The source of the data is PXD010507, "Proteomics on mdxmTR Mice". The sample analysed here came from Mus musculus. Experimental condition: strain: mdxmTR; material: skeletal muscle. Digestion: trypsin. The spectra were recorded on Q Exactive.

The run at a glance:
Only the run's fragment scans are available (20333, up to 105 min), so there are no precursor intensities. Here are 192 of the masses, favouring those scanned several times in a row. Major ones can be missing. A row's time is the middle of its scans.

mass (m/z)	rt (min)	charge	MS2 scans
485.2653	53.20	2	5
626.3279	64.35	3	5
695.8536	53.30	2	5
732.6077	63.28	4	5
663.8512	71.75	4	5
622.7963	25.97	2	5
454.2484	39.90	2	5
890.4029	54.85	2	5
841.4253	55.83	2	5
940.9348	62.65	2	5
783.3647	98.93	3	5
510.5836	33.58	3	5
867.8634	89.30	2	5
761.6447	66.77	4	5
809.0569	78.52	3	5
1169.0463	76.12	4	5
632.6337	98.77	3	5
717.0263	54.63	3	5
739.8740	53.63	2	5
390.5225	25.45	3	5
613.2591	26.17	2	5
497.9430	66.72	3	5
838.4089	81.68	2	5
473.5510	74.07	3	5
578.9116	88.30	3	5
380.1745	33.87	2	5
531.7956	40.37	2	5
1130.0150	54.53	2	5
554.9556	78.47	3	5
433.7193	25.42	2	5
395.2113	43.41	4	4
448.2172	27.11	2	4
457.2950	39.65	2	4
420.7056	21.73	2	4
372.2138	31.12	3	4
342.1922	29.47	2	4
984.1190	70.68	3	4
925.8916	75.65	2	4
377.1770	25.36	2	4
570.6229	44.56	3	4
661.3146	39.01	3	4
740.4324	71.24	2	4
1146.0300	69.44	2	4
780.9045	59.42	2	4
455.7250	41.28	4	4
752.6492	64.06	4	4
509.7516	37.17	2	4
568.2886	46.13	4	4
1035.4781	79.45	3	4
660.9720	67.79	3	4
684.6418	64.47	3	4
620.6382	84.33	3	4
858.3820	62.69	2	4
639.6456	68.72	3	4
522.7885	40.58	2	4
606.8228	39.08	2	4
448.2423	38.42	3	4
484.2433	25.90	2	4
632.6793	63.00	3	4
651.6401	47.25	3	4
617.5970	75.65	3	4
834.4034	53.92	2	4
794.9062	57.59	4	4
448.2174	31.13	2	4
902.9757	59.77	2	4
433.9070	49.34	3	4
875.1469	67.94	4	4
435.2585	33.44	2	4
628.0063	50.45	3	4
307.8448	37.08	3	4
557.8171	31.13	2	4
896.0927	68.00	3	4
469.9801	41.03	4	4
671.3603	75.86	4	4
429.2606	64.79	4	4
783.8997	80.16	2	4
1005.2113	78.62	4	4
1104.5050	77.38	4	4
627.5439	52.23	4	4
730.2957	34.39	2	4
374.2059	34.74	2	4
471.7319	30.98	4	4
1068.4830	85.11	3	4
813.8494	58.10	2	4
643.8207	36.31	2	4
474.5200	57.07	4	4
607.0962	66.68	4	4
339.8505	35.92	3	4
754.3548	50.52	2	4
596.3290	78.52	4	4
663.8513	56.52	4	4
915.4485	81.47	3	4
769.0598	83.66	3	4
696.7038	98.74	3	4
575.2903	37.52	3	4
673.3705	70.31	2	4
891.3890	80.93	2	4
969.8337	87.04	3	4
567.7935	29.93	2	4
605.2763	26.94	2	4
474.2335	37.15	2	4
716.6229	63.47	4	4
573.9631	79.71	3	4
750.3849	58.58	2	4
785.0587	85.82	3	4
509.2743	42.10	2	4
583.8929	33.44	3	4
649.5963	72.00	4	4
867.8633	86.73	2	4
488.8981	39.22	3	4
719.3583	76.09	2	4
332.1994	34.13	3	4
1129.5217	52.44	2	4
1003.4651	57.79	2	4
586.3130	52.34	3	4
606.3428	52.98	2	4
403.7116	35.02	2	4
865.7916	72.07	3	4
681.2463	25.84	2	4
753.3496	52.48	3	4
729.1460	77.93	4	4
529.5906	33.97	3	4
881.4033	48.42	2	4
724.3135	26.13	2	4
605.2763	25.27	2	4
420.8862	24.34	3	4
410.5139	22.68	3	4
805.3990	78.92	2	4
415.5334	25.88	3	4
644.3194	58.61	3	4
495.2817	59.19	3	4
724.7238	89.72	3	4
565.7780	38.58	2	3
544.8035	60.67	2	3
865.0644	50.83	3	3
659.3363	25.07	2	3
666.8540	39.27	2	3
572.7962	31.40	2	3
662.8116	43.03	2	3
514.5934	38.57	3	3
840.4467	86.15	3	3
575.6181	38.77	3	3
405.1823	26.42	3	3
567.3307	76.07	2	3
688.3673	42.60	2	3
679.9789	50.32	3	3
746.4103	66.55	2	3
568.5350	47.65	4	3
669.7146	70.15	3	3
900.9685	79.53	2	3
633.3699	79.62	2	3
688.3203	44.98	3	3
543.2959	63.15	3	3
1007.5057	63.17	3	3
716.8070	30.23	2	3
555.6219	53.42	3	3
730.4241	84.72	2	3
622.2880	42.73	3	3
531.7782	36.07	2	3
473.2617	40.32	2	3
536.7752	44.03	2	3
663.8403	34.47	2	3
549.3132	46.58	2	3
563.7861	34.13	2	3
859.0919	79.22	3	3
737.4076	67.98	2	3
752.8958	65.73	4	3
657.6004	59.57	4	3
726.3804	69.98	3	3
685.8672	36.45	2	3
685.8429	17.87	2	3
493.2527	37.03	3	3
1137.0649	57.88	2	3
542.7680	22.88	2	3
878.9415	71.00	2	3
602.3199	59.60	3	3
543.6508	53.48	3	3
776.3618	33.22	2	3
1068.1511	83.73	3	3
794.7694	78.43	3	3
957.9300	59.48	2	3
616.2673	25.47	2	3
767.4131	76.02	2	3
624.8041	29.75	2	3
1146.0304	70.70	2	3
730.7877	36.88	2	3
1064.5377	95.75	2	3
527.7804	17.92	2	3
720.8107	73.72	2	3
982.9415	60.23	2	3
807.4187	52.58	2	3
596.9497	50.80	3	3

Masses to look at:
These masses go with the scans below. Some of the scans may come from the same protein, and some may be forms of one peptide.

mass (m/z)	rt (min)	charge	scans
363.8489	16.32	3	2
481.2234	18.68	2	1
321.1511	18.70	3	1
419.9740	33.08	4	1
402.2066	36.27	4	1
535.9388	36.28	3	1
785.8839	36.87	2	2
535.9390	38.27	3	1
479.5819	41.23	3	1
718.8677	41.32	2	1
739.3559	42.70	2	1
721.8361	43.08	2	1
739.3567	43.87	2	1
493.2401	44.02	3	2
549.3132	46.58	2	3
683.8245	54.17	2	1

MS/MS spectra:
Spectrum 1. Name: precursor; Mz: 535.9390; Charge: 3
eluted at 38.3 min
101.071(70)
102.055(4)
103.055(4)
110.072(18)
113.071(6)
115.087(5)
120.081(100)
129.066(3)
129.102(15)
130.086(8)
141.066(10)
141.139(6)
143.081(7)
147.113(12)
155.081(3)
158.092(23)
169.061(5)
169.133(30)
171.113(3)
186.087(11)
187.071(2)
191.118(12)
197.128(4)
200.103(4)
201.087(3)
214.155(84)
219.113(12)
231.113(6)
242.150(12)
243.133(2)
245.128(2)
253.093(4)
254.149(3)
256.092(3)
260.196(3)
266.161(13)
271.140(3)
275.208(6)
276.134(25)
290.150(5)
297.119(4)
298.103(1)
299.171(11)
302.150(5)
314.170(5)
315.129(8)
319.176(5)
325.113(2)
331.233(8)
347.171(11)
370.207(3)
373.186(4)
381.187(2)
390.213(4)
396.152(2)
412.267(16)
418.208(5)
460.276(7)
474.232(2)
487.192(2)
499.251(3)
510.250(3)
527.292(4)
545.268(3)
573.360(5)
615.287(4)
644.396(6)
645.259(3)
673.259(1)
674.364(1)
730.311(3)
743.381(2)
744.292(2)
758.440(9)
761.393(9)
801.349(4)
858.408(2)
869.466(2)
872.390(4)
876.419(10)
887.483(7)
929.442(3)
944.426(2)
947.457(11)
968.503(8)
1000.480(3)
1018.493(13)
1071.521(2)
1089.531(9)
Candidate: (cam)-AIGAFAAADSFDHKK
Match confidence: high
Next best: none
From: Parvalbumin alpha (Pvalb, P32848)
Ions assigned:
120.08: immonium F
214.16: a2
101.07: a1
276.13: internal GAF
110.07: immonium H
412.27: y3
129.10: y1-H2O
1018.49: y9
266.16: internal HK
147.11: y1
191.12: internal AF-CO
219.11: internal AF
242.15: b2
947.46: y8
347.17: internal GAFA
299.17: b3
876.42: y7
1089.53: y10
761.39: y6
130.09: y1-NH3
143.08: internal AA
275.21: y2
290.15: internal AFA
115.09: internal AA-CO
253.09: internal DH
527.29: y4
129.07: b1
1000.48: y9-H2O
171.11: internal IG
370.21: b4
929.44: y8-H2O
545.27: y10^2
487.19: internal SFDH
474.23: y8^2
381.19: internal DHK
858.41: y7-H2O
743.38: y6-H2O
187.07: internal AD
1071.52: y10-H2O
674.36: y5

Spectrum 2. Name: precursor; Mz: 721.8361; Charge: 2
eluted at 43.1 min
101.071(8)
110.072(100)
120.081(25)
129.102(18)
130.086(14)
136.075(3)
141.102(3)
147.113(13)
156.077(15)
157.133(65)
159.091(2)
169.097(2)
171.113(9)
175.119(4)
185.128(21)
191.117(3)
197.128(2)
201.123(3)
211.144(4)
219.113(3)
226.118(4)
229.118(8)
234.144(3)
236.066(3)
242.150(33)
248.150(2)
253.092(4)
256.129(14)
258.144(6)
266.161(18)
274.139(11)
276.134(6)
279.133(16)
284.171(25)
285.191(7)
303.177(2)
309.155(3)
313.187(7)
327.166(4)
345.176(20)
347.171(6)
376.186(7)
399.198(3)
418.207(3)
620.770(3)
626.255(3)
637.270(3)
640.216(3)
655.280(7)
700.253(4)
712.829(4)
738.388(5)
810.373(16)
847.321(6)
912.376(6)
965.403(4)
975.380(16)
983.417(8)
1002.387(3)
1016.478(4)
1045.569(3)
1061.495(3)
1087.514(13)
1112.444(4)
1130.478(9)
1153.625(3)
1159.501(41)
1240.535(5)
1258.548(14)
Candidate: AIGAFAAADSFDHK + a sodium ion in place of a proton (+21.982 Da) (site open)
Match confidence: high
Next best: none
From: Parvalbumin alpha (Pvalb, P32848)
Ions assigned:
110.07: immonium H
157.13: a2
1159.50: b12
242.15: b3
120.08: immonium F
284.17: y2
185.13: b2
266.16: y2-H2O
129.10: y1-H2O
810.37: b9
130.09: y1-NH3
1258.55: y12
147.11: y1
1130.48: y10
171.11: internal IG
983.42: y9
313.19: b4
285.19: a4
276.13: internal GAF
912.38: y8
347.17: internal GAFA
1240.54: y12-H2O
965.40: y9-H2O
712.83: precursor-H2O^2
253.09: internal DH
191.12: internal AF-CO
620.77: y12-H2O^2
219.11: internal AF
399.20: y3

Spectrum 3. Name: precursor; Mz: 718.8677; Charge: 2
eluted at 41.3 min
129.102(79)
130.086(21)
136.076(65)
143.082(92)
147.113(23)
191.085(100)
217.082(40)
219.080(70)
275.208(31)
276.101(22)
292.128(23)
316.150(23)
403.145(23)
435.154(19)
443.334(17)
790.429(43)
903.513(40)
Candidate: SMTDVLSAEDIKK
Match confidence: very high
Next best: none
From: Parvalbumin alpha (Pvalb, P32848)
Ions assigned:
191.09: a2
129.10: y1-H2O
219.08: b2
790.43: y7
903.51: y8
217.08: internal TD
275.21: y2
316.15: internal TDV
147.11: y1
403.15: internal SAED
130.09: y1-NH3
435.15: b4

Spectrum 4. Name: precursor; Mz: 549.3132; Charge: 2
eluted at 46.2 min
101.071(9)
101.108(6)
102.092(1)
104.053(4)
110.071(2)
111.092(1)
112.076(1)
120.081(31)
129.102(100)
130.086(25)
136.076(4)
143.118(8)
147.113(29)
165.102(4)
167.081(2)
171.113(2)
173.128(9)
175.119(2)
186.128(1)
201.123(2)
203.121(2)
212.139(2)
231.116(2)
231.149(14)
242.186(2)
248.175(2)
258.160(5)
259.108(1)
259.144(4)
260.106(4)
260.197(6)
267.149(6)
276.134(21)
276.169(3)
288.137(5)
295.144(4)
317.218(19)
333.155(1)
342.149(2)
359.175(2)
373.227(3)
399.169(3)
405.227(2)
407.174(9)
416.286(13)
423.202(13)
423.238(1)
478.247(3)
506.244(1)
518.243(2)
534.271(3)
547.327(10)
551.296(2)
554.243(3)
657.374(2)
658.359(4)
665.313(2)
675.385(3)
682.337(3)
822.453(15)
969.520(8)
Candidate: KFFQMVGLK
Match confidence: very high
Next best: none
From: Parvalbumin alpha (Pvalb, P32848)
Ions assigned:
129.10: y1-H2O
120.08: immonium F
147.11: y1
130.09: y1-NH3
276.13: internal FQ
317.22: y3
822.45: y7
416.29: y4
423.20: internal FFQ
547.33: y5
101.07: immonium Q
407.17: internal FQM
969.52: y8
143.12: internal GL-CO
267.15: b4-H2O^2
260.20: y2
101.11: a1
258.16: b2-H2O
288.14: internal MVG
295.14: internal FF
104.05: immonium M
658.36: y6-NH3
259.14: b2-NH3
260.11: internal QM
675.39: y6
534.27: b4-NH3
276.17: b2
682.34: b5
554.24: internal FFQM
248.18: a2
231.12: internal MV
359.18: internal QMV
242.19: y2-H2O
203.12: internal MV-CO
171.11: internal GL
665.31: b5-NH3
551.30: b4
405.23: b3-H2O
423.24: b3
506.24: internal FQMV
333.16: b5-NH3^2

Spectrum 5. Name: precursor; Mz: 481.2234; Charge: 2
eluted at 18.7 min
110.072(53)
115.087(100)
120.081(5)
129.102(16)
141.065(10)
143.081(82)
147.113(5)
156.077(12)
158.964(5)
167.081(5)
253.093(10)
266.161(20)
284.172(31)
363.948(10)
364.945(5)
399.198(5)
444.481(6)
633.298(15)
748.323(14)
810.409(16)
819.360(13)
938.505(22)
Against scan 2, this peptide measures about 481.23 Da lighter. The peaks in common include scan 2's y1, y2 and y3.
Candidate: AAADSFDHK
Match confidence: very high
Next best: none
From: Parvalbumin alpha (Pvalb, P32848)
Ions assigned:
115.09: a2
143.08: b2
110.07: immonium H
284.17: y2
266.16: y2-H2O
129.10: y1-H2O
633.30: y5
748.32: y6
819.36: y7
253.09: internal DH
147.11: y1
399.20: y3
120.08: immonium F

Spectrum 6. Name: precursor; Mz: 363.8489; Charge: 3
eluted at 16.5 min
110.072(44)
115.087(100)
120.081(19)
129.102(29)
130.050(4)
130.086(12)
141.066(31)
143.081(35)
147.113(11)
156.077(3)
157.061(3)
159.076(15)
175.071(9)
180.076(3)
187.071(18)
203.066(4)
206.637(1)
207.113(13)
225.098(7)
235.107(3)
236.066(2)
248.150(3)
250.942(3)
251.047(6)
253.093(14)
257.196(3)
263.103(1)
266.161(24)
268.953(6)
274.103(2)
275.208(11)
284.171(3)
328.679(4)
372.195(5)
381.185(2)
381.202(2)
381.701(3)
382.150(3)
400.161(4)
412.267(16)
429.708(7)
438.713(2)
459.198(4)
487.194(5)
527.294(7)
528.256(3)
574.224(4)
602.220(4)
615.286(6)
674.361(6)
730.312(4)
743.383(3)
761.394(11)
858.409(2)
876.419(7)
Relative to scan 5, the neutral mass is about 128.09 Da heavier. The peaks in common include that scan's b2 and y1. Shifted by that mass: scan 5's y2 to 412.27 (y3 here), y3 to 527.29 (y4 here), y5 to 761.39 (y6 here), y6 to 876.42 (y7 here).
Candidate: AAADSFDHKK
Match confidence: very high
Next best: none
From: Parvalbumin alpha (Pvalb, P32848)
Ions assigned:
115.09: a2
110.07: immonium H
143.08: b2
129.10: y1-H2O
266.16: internal HK
120.08: immonium F
187.07: internal AD
412.27: y3
159.08: internal AD-CO
253.09: internal DH
207.11: internal SF-CO
130.09: y1-NH3
275.21: y2
761.39: y6
147.11: y1
175.07: internal DS-CO
527.29: y4
429.71: y7-H2O^2
876.42: y7
225.10: internal DH-CO
674.36: y5
372.20: y6-H2O^2
487.19: internal SFDH
400.16: internal FDH
203.07: internal DS
328.68: y5-H2O^2
743.38: y6-H2O
528.26: internal FDHK
257.20: y2-H2O
235.11: internal SF
858.41: y7-H2O
274.10: internal ADS
381.19: internal DHK
438.71: y7^2
381.20: y6^2
263.10: internal FD
206.64: y3^2

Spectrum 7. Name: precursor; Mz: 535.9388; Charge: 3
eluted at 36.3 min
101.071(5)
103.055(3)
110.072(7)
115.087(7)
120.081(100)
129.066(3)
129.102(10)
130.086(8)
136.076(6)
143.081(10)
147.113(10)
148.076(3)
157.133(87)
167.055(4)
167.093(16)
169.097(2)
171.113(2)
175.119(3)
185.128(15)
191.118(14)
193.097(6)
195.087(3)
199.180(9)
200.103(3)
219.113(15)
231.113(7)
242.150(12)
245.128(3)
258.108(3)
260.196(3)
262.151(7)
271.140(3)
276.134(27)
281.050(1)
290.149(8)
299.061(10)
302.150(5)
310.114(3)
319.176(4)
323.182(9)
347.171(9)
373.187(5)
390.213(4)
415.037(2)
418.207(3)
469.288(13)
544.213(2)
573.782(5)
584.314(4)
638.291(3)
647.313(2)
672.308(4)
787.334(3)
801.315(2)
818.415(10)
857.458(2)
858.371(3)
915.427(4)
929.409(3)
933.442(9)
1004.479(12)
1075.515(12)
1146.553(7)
Relative to scan 2, this peptide measures about 163.14 Da heavier. The peaks in common include that scan's b2, b3 and y1. Moved by the same mass: that scan's y8 to 1075.52 (y9 here), y9 to 1146.55 (y10 here).
Candidate: AIGAFAAADSFDH(cam)KK
Match confidence: moderate
Next best: none
From: Parvalbumin alpha (Pvalb, P32848), if the peptide is right
Ions assigned:
120.08: immonium F
157.13: a2
276.13: internal GAF
185.13: b2
219.11: internal AF
191.12: internal AF-CO
469.29: y3
1075.52: y9
242.15: b3
1004.48: y8
147.11: y1
129.10: y1-H2O
143.08: internal AA
818.42: y6
933.44: y7
347.17: internal GAFA
323.18: internal H(cam)K
130.09: y1-NH3
290.15: internal AFA
1146.55: y10
110.07: immonium H
115.09: internal AA-CO
101.07: internal GA-CO
573.78: y10^2
915.43: y7-H2O
584.31: y4
310.11: internal DH(cam)
258.11: internal AAD
129.07: internal GA
544.21: internal SFDH(cam)
171.11: internal IG
647.31: y11^2

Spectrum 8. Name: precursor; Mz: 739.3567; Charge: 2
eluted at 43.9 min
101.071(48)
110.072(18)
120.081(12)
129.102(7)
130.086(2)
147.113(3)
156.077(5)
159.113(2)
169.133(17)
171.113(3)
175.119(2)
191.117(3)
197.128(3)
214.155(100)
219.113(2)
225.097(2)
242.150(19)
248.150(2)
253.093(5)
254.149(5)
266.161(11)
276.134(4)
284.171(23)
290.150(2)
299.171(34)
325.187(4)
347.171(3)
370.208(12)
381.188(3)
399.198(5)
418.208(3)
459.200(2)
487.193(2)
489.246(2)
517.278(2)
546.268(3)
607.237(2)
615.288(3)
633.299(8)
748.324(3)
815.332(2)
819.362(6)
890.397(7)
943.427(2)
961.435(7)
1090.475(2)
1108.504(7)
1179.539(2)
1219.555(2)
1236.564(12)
Against scan 2, this peptide measures about 35.04 Da heavier. The peaks in common include scan 2's y1, y2 and y3.
Candidate: (cam)-AIGAFAAADSFDHK
Match confidence: moderate
Next best: none
From: Parvalbumin alpha (Pvalb, P32848), if the peptide is right
Ions assigned:
214.16: a2
101.07: a1
299.17: b3
284.17: y2
242.15: b2
110.07: immonium H
120.08: immonium F
1236.56: y12
370.21: b4
266.16: y2-H2O
633.30: y5
890.40: y8
1108.50: y10
961.44: y9
129.10: y1-H2O
819.36: y7
253.09: internal DH
399.20: y3
276.13: internal GAF
347.17: internal GAFA
615.29: y5-H2O
748.32: y6
546.27: y4
191.12: internal AF-CO
147.11: y1
171.11: internal IG
381.19: y3-H2O
487.19: internal SFDH
290.15: internal AFA
219.11: internal AF
517.28: b5
130.09: y1-NH3
1179.54: y11
943.43: y9-H2O
225.10: internal DH-CO

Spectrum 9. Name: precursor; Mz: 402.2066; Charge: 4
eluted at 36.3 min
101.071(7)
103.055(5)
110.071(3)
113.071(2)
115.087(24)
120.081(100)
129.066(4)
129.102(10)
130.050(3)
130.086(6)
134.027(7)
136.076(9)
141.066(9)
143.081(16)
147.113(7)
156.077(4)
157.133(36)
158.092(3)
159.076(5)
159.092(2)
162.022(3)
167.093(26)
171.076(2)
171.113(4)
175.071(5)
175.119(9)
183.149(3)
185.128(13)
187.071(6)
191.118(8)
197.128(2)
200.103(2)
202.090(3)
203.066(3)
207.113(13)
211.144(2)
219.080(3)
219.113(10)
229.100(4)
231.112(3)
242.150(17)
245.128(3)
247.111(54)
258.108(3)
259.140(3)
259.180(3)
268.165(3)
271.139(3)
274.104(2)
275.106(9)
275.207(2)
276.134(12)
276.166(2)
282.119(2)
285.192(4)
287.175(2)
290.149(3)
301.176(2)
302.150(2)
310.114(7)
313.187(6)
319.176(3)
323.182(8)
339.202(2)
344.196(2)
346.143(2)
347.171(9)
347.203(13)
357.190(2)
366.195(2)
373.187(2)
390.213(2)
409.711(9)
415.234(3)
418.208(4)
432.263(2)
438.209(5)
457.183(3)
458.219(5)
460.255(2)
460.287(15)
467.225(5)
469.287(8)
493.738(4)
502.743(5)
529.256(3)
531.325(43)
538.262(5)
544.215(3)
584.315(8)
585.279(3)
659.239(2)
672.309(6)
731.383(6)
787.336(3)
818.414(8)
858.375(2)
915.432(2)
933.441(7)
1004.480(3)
Against scan 2, this peptide measures about 163.14 Da heavier. Shared peaks include that scan's b2, b3, b4 and y1.
Candidate: AIGAFAAADSFDH(cam)KK
Match confidence: high
Next best: none
From: Parvalbumin alpha (Pvalb, P32848)
Ions assigned:
120.08: immonium F
157.13: a2
242.15: b3
185.13: b2
276.13: internal GAF
129.10: y1-H2O
347.17: internal GAFA
409.71: y6^2
584.32: y4
818.41: y6
469.29: y3
147.11: y1
933.44: y7
130.09: y1-NH3
731.38: y5
313.19: b4
502.74: y8^2
438.21: internal DH(cam)K
538.26: y9^2
467.23: y7^2
458.22: y7-H2O^2
285.19: a4
493.74: y8-H2O^2
290.15: internal AFA
544.22: internal SFDH(cam)
258.11: internal AAD
1004.48: y8
110.07: immonium H
585.28: internal FDH(cam)K
457.18: internal FDH(cam)
529.26: y9-H2O^2
432.26: a5
275.21: y2
357.19: y5-H2O^2
366.20: y5^2
460.26: b5
915.43: y7-H2O
274.10: internal ADS

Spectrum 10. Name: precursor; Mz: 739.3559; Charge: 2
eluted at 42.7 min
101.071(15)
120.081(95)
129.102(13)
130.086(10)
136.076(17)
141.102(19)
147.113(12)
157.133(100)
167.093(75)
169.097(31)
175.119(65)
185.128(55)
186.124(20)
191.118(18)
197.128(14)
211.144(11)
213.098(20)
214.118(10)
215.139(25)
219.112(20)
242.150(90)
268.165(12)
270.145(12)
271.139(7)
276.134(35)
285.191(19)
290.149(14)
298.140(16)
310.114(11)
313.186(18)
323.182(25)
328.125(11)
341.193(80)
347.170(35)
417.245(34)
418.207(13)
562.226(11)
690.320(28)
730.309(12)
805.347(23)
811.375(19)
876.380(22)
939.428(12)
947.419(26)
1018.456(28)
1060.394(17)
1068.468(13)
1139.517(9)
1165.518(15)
Against scan 2, this peptide measures about 35.04 Da heavier. Shared peaks include that scan's b2, b3, b4 and y1. Moved by the same mass: that scan's y8 to 947.42, y9 to 1018.46, y10 to 1165.52.
Candidate: AIGAFAAADSFDH(cam)K
Match confidence: moderate
Next best: none
From: Parvalbumin alpha (Pvalb, P32848), if the peptide is right
Ions assigned:
157.13: a2
120.08: immonium F
242.15: b3
341.19: y2
185.13: b2
276.13: internal GAF
347.17: internal GAFA
1018.46: y9
690.32: y5
947.42: y8
323.18: y2-H2O
805.35: y6
876.38: y7
219.11: internal AF
285.19: a4
191.12: internal AF-CO
313.19: b4
1165.52: y10
290.15: internal AFA
129.10: y1-H2O
147.11: y1
310.11: internal DH(cam)
214.12: internal AAA
130.09: y1-NH3

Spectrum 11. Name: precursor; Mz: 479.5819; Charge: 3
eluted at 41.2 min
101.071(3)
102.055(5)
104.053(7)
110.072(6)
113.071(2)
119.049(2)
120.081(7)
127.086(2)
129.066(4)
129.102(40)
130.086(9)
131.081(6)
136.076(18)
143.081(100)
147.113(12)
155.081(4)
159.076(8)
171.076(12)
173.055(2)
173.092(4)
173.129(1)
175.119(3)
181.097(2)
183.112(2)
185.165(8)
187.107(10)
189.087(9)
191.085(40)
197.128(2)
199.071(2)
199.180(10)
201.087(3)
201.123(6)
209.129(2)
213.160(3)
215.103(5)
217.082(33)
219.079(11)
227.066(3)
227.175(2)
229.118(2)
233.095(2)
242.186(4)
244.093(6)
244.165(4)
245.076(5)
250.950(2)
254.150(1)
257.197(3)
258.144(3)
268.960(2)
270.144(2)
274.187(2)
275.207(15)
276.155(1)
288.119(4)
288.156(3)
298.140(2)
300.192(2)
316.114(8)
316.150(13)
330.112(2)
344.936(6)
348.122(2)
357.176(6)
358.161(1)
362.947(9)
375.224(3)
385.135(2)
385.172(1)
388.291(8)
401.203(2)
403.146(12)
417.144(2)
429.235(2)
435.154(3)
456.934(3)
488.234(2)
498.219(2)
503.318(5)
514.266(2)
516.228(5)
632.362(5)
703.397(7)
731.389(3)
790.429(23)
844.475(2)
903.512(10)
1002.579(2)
Same neutral mass as scan 3, in a different charge state and at about the same time. The peaks in common include scan 3's b2, b4, y1, y2, y7 and y8.
Candidate: SMTDVLSAEDIKK
Match confidence: very high
Next best: none
From: Parvalbumin alpha (Pvalb, P32848)
Ions assigned:
191.09: a2
129.10: y1-H2O
790.43: y7
275.21: y2
316.15: internal TDV
147.11: y1
403.15: internal SAED
219.08: b2
903.51: y8
130.09: y1-NH3
388.29: y3
316.11: internal AED
104.05: immonium M
703.40: y6
102.06: immonium E
503.32: y4
632.36: y5
288.12: internal SAE
435.15: b4
257.20: y2-H2O
417.14: b4-H2O
298.14: internal TDV-H2O
348.12: internal MTD
401.20: internal LSAE
1002.58: y9
300.19: internal VLS
330.11: internal MTD-H2O
429.24: internal TDVL
358.16: internal EDI

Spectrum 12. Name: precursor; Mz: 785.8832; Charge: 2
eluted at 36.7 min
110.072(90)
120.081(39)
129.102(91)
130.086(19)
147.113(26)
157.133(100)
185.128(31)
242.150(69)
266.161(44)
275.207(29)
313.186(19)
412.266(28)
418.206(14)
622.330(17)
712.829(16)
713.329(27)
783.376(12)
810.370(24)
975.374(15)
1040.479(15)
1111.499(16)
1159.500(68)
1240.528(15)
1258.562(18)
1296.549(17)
Compared with scan 1, this peptide measures about 35.04 Da lighter. Shared peaks include scan 1's y1, y2 and y3.
Candidate: AIGAFAAADSFDHKK, carrying a sodium ion in place of a proton (+21.982 Da) at an undetermined site
Match confidence: high
Next best: none
From: Parvalbumin alpha (Pvalb, P32848)
Ions assigned:
157.13: a2
129.10: y1-H2O
110.07: immonium H
242.15: b3
1159.50: b12
266.16: internal HK
120.08: immonium F
185.13: b2
275.21: y2
412.27: y3
713.33: b14^2+i
147.11: y1
130.09: y1-NH3
313.19: b4
1296.55: b13
712.83: b14^2
1111.50: y10
1040.48: y9
783.38: y6

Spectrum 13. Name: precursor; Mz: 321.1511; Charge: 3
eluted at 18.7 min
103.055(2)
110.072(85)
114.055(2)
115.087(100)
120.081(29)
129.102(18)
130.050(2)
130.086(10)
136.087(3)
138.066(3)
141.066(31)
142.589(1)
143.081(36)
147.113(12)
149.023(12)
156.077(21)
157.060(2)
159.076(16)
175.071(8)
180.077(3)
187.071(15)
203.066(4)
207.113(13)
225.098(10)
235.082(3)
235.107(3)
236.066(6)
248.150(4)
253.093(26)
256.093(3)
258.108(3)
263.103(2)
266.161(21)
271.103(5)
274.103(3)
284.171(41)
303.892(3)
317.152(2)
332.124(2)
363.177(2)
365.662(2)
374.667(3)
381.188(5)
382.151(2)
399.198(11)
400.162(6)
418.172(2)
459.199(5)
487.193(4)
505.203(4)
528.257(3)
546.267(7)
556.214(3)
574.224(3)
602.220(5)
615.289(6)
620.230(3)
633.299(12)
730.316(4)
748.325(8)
The same neutral mass as scan 5, at another charge and at about the same time. Shared peaks include scan 5's b2, y1, y2, y3, y5 and y6.
Candidate: AAADSFDHK
Match confidence: very high
Next best: none
From: Parvalbumin alpha (Pvalb, P32848)
Ions assigned:
115.09: a2
110.07: immonium H
284.17: y2
143.08: b2
120.08: immonium F
253.09: internal DH
266.16: y2-H2O
129.10: y1-H2O
159.08: internal AD-CO
187.07: internal AD
207.11: internal SF-CO
633.30: y5
147.11: y1
399.20: y3
130.09: y1-NH3
225.10: internal DH-CO
748.33: y6
175.07: internal DS-CO
546.27: y4
400.16: internal FDH
615.29: y5-H2O
381.19: y3-H2O
203.07: internal DS
730.32: y6-H2O
487.19: internal SFDH
258.11: internal AAD
256.09: internal ADS-H2O
235.11: internal SF
374.67: y6^2
528.26: y4-H2O
274.10: internal ADS
317.15: y5^2
365.66: y6-H2O^2
263.10: internal FD
142.59: y2^2

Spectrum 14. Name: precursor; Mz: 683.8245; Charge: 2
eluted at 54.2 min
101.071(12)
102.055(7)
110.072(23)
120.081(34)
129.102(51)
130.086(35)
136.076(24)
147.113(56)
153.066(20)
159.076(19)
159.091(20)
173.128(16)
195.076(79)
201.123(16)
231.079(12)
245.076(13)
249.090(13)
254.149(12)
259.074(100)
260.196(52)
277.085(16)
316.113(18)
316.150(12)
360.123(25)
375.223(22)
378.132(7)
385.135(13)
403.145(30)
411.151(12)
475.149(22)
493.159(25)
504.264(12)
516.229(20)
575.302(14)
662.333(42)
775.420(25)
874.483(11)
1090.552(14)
Candidate: (ac)-SM(ox)TDVLSAEDIK
Match confidence: very high
Next best: none
From: Parvalbumin alpha (Pvalb, P32848)
Ions assigned:
259.07: b2-H2O
147.11: y1
260.20: y2
129.10: y1-H2O
662.33: y6
130.09: y1-NH3
403.15: internal SAED
493.16: b4
775.42: y7
360.12: b3-H2O
375.22: y3
475.15: b4-H2O
159.08: internal SA
316.11: internal AED
277.09: b2
201.12: internal LS
173.13: internal LS-CO
575.30: y5
1090.55: y10
245.08: internal ED
249.09: a2
504.26: y4
316.15: internal TDV
874.48: y8
378.13: b3
102.06: a1

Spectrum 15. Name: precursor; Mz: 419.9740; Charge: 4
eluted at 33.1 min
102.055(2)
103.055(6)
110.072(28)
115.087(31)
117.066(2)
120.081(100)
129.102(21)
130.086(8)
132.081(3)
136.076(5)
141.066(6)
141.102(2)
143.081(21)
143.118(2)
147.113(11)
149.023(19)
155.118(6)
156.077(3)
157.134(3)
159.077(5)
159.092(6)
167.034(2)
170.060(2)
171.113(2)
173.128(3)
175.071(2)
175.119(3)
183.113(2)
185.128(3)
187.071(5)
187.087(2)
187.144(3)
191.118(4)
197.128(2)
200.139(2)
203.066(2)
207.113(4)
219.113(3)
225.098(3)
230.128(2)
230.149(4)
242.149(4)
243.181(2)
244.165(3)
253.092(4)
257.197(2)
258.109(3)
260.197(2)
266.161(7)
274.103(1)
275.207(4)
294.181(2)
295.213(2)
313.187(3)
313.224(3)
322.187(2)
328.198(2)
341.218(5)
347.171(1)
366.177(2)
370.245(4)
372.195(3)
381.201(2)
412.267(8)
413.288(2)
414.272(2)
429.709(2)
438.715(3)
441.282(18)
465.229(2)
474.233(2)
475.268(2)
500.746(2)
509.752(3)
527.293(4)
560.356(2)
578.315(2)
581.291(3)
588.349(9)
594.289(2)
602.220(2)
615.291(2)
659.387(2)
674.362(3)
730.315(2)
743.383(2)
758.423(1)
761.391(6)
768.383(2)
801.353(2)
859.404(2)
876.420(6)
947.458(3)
Compared with scan 9, the neutral mass is about 71.07 Da heavier. The peaks in common include that scan's y1 and y2. Shifted by that mass: that scan's b3 to 313.22.
Candidate: KAIGAFAAADSFDHKK
Match confidence: very high
Next best: none
From: Parvalbumin alpha (Pvalb, P32848)
Ions assigned:
120.08: immonium F
115.09: internal AA-CO
110.07: immonium H
129.10: y1-H2O
143.08: internal AA
441.28: b5
147.11: y1
588.35: b6
130.09: y1-NH3
412.27: y3
266.16: internal HK
761.39: y6
876.42: y7
187.07: internal AD
159.08: internal AD-CO
191.12: internal AF-CO
275.21: y2
253.09: internal DH
370.25: b4
242.15: internal AIG
527.29: y4
372.20: y6-H2O^2
185.13: internal AI
225.10: internal DH-CO
438.72: y7^2
947.46: y8
313.22: b3
157.13: internal AI-CO
509.75: y9^2
313.19: internal AIGA
258.11: internal AAD
219.11: internal AF
674.36: y5
381.20: y6^2
413.29: a5
474.23: y8^2
465.23: y8-H2O^2
659.39: b7
295.21: b3-H2O
257.20: y2-H2O
171.11: internal IG
175.07: internal DS-CO
500.75: y9-H2O^2
429.71: y7-H2O^2
200.14: b2
203.07: internal DS
743.38: y6-H2O
183.11: b2-NH3
560.36: a6
143.12: internal IG-CO
274.10: internal ADS
347.17: internal GAFA

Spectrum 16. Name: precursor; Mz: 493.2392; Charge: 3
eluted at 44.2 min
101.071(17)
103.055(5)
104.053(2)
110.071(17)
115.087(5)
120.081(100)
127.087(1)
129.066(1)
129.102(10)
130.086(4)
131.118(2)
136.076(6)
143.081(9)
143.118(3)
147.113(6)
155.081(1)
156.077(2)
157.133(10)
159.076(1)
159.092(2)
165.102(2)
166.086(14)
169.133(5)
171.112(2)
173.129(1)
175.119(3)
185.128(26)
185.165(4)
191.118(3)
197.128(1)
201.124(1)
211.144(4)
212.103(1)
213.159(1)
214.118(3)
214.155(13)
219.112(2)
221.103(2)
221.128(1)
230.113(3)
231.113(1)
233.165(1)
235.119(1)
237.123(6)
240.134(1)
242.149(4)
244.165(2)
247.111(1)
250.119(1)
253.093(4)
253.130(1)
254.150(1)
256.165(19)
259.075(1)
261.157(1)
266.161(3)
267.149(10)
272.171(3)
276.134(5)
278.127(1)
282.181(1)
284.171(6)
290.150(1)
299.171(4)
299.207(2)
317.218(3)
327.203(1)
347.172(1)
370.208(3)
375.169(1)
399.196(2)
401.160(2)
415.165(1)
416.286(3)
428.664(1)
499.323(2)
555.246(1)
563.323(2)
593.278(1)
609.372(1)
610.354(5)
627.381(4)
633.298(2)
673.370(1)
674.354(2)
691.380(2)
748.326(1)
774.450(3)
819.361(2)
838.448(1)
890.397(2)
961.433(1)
Relative to scan 2, this peptide measures about 35.04 Da heavier. Shared peaks include that scan's y1, y2 and y3.
Candidate: (cam)-AIGAFAAADSFDHK
Match confidence: moderate
Next best: none
From: Parvalbumin alpha (Pvalb, P32848), if the peptide is right
Ions assigned:
120.08: immonium F
110.07: immonium H
101.07: a1
214.16: a2
129.10: y1-H2O
143.08: internal AA
147.11: y1
284.17: y2
276.13: internal GAF
115.09: internal AA-CO
299.17: b3
130.09: y1-NH3
253.09: internal DH
242.15: b2
143.12: internal IG-CO
191.12: internal AF-CO
266.16: y2-H2O
370.21: b4
214.12: internal AAA
219.11: internal AF
171.11: internal IG
890.40: y8
633.30: y5
819.36: y7
399.20: y3
748.33: y6
129.07: b1
347.17: internal GAFA
961.43: y9
290.15: internal AFA

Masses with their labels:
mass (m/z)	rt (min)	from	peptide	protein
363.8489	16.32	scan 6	AAADSFDHKK	Pvalb
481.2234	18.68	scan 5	AAADSFDHK	Pvalb
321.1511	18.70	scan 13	AAADSFDHK	Pvalb
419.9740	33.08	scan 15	KAIGAFAAADSFDHKK	Pvalb
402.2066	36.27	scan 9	AIGAFAAADSFDH(cam)KK	Pvalb
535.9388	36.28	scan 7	AIGAFAAADSFDH(cam)KK (uncertain)	Pvalb, if the peptide is right
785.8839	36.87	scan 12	AIGAFAAADSFDHKK with a sodium ion in place of a proton (+21.982 Da) (unlocalised)	Pvalb
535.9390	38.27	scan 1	(cam)-AIGAFAAADSFDHKK	Pvalb
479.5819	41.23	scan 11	SMTDVLSAEDIKK	Pvalb
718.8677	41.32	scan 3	SMTDVLSAEDIKK	Pvalb
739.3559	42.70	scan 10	AIGAFAAADSFDH(cam)K (uncertain)	Pvalb, if the peptide is right
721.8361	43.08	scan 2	AIGAFAAADSFDHK, carrying a sodium ion in place of a proton (+21.982 Da) at an undetermined site	Pvalb
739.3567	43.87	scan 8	(cam)-AIGAFAAADSFDHK (uncertain)	Pvalb, if the peptide is right
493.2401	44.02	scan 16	(cam)-AIGAFAAADSFDHK (uncertain)	Pvalb, if the peptide is right
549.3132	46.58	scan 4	KFFQMVGLK	Pvalb
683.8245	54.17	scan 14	(ac)-SM(ox)TDVLSAEDIK	Pvalb

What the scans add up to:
- Scans 1, 2, 3, 4, 5, 6, 9, 11, 12, 13, 14 and 15: 8 peptides of Parvalbumin alpha (Pvalb, P32848). These scans cover residues 2-37 of its 110 residues. Scans 7, 8, 10 and 16 may belong here too.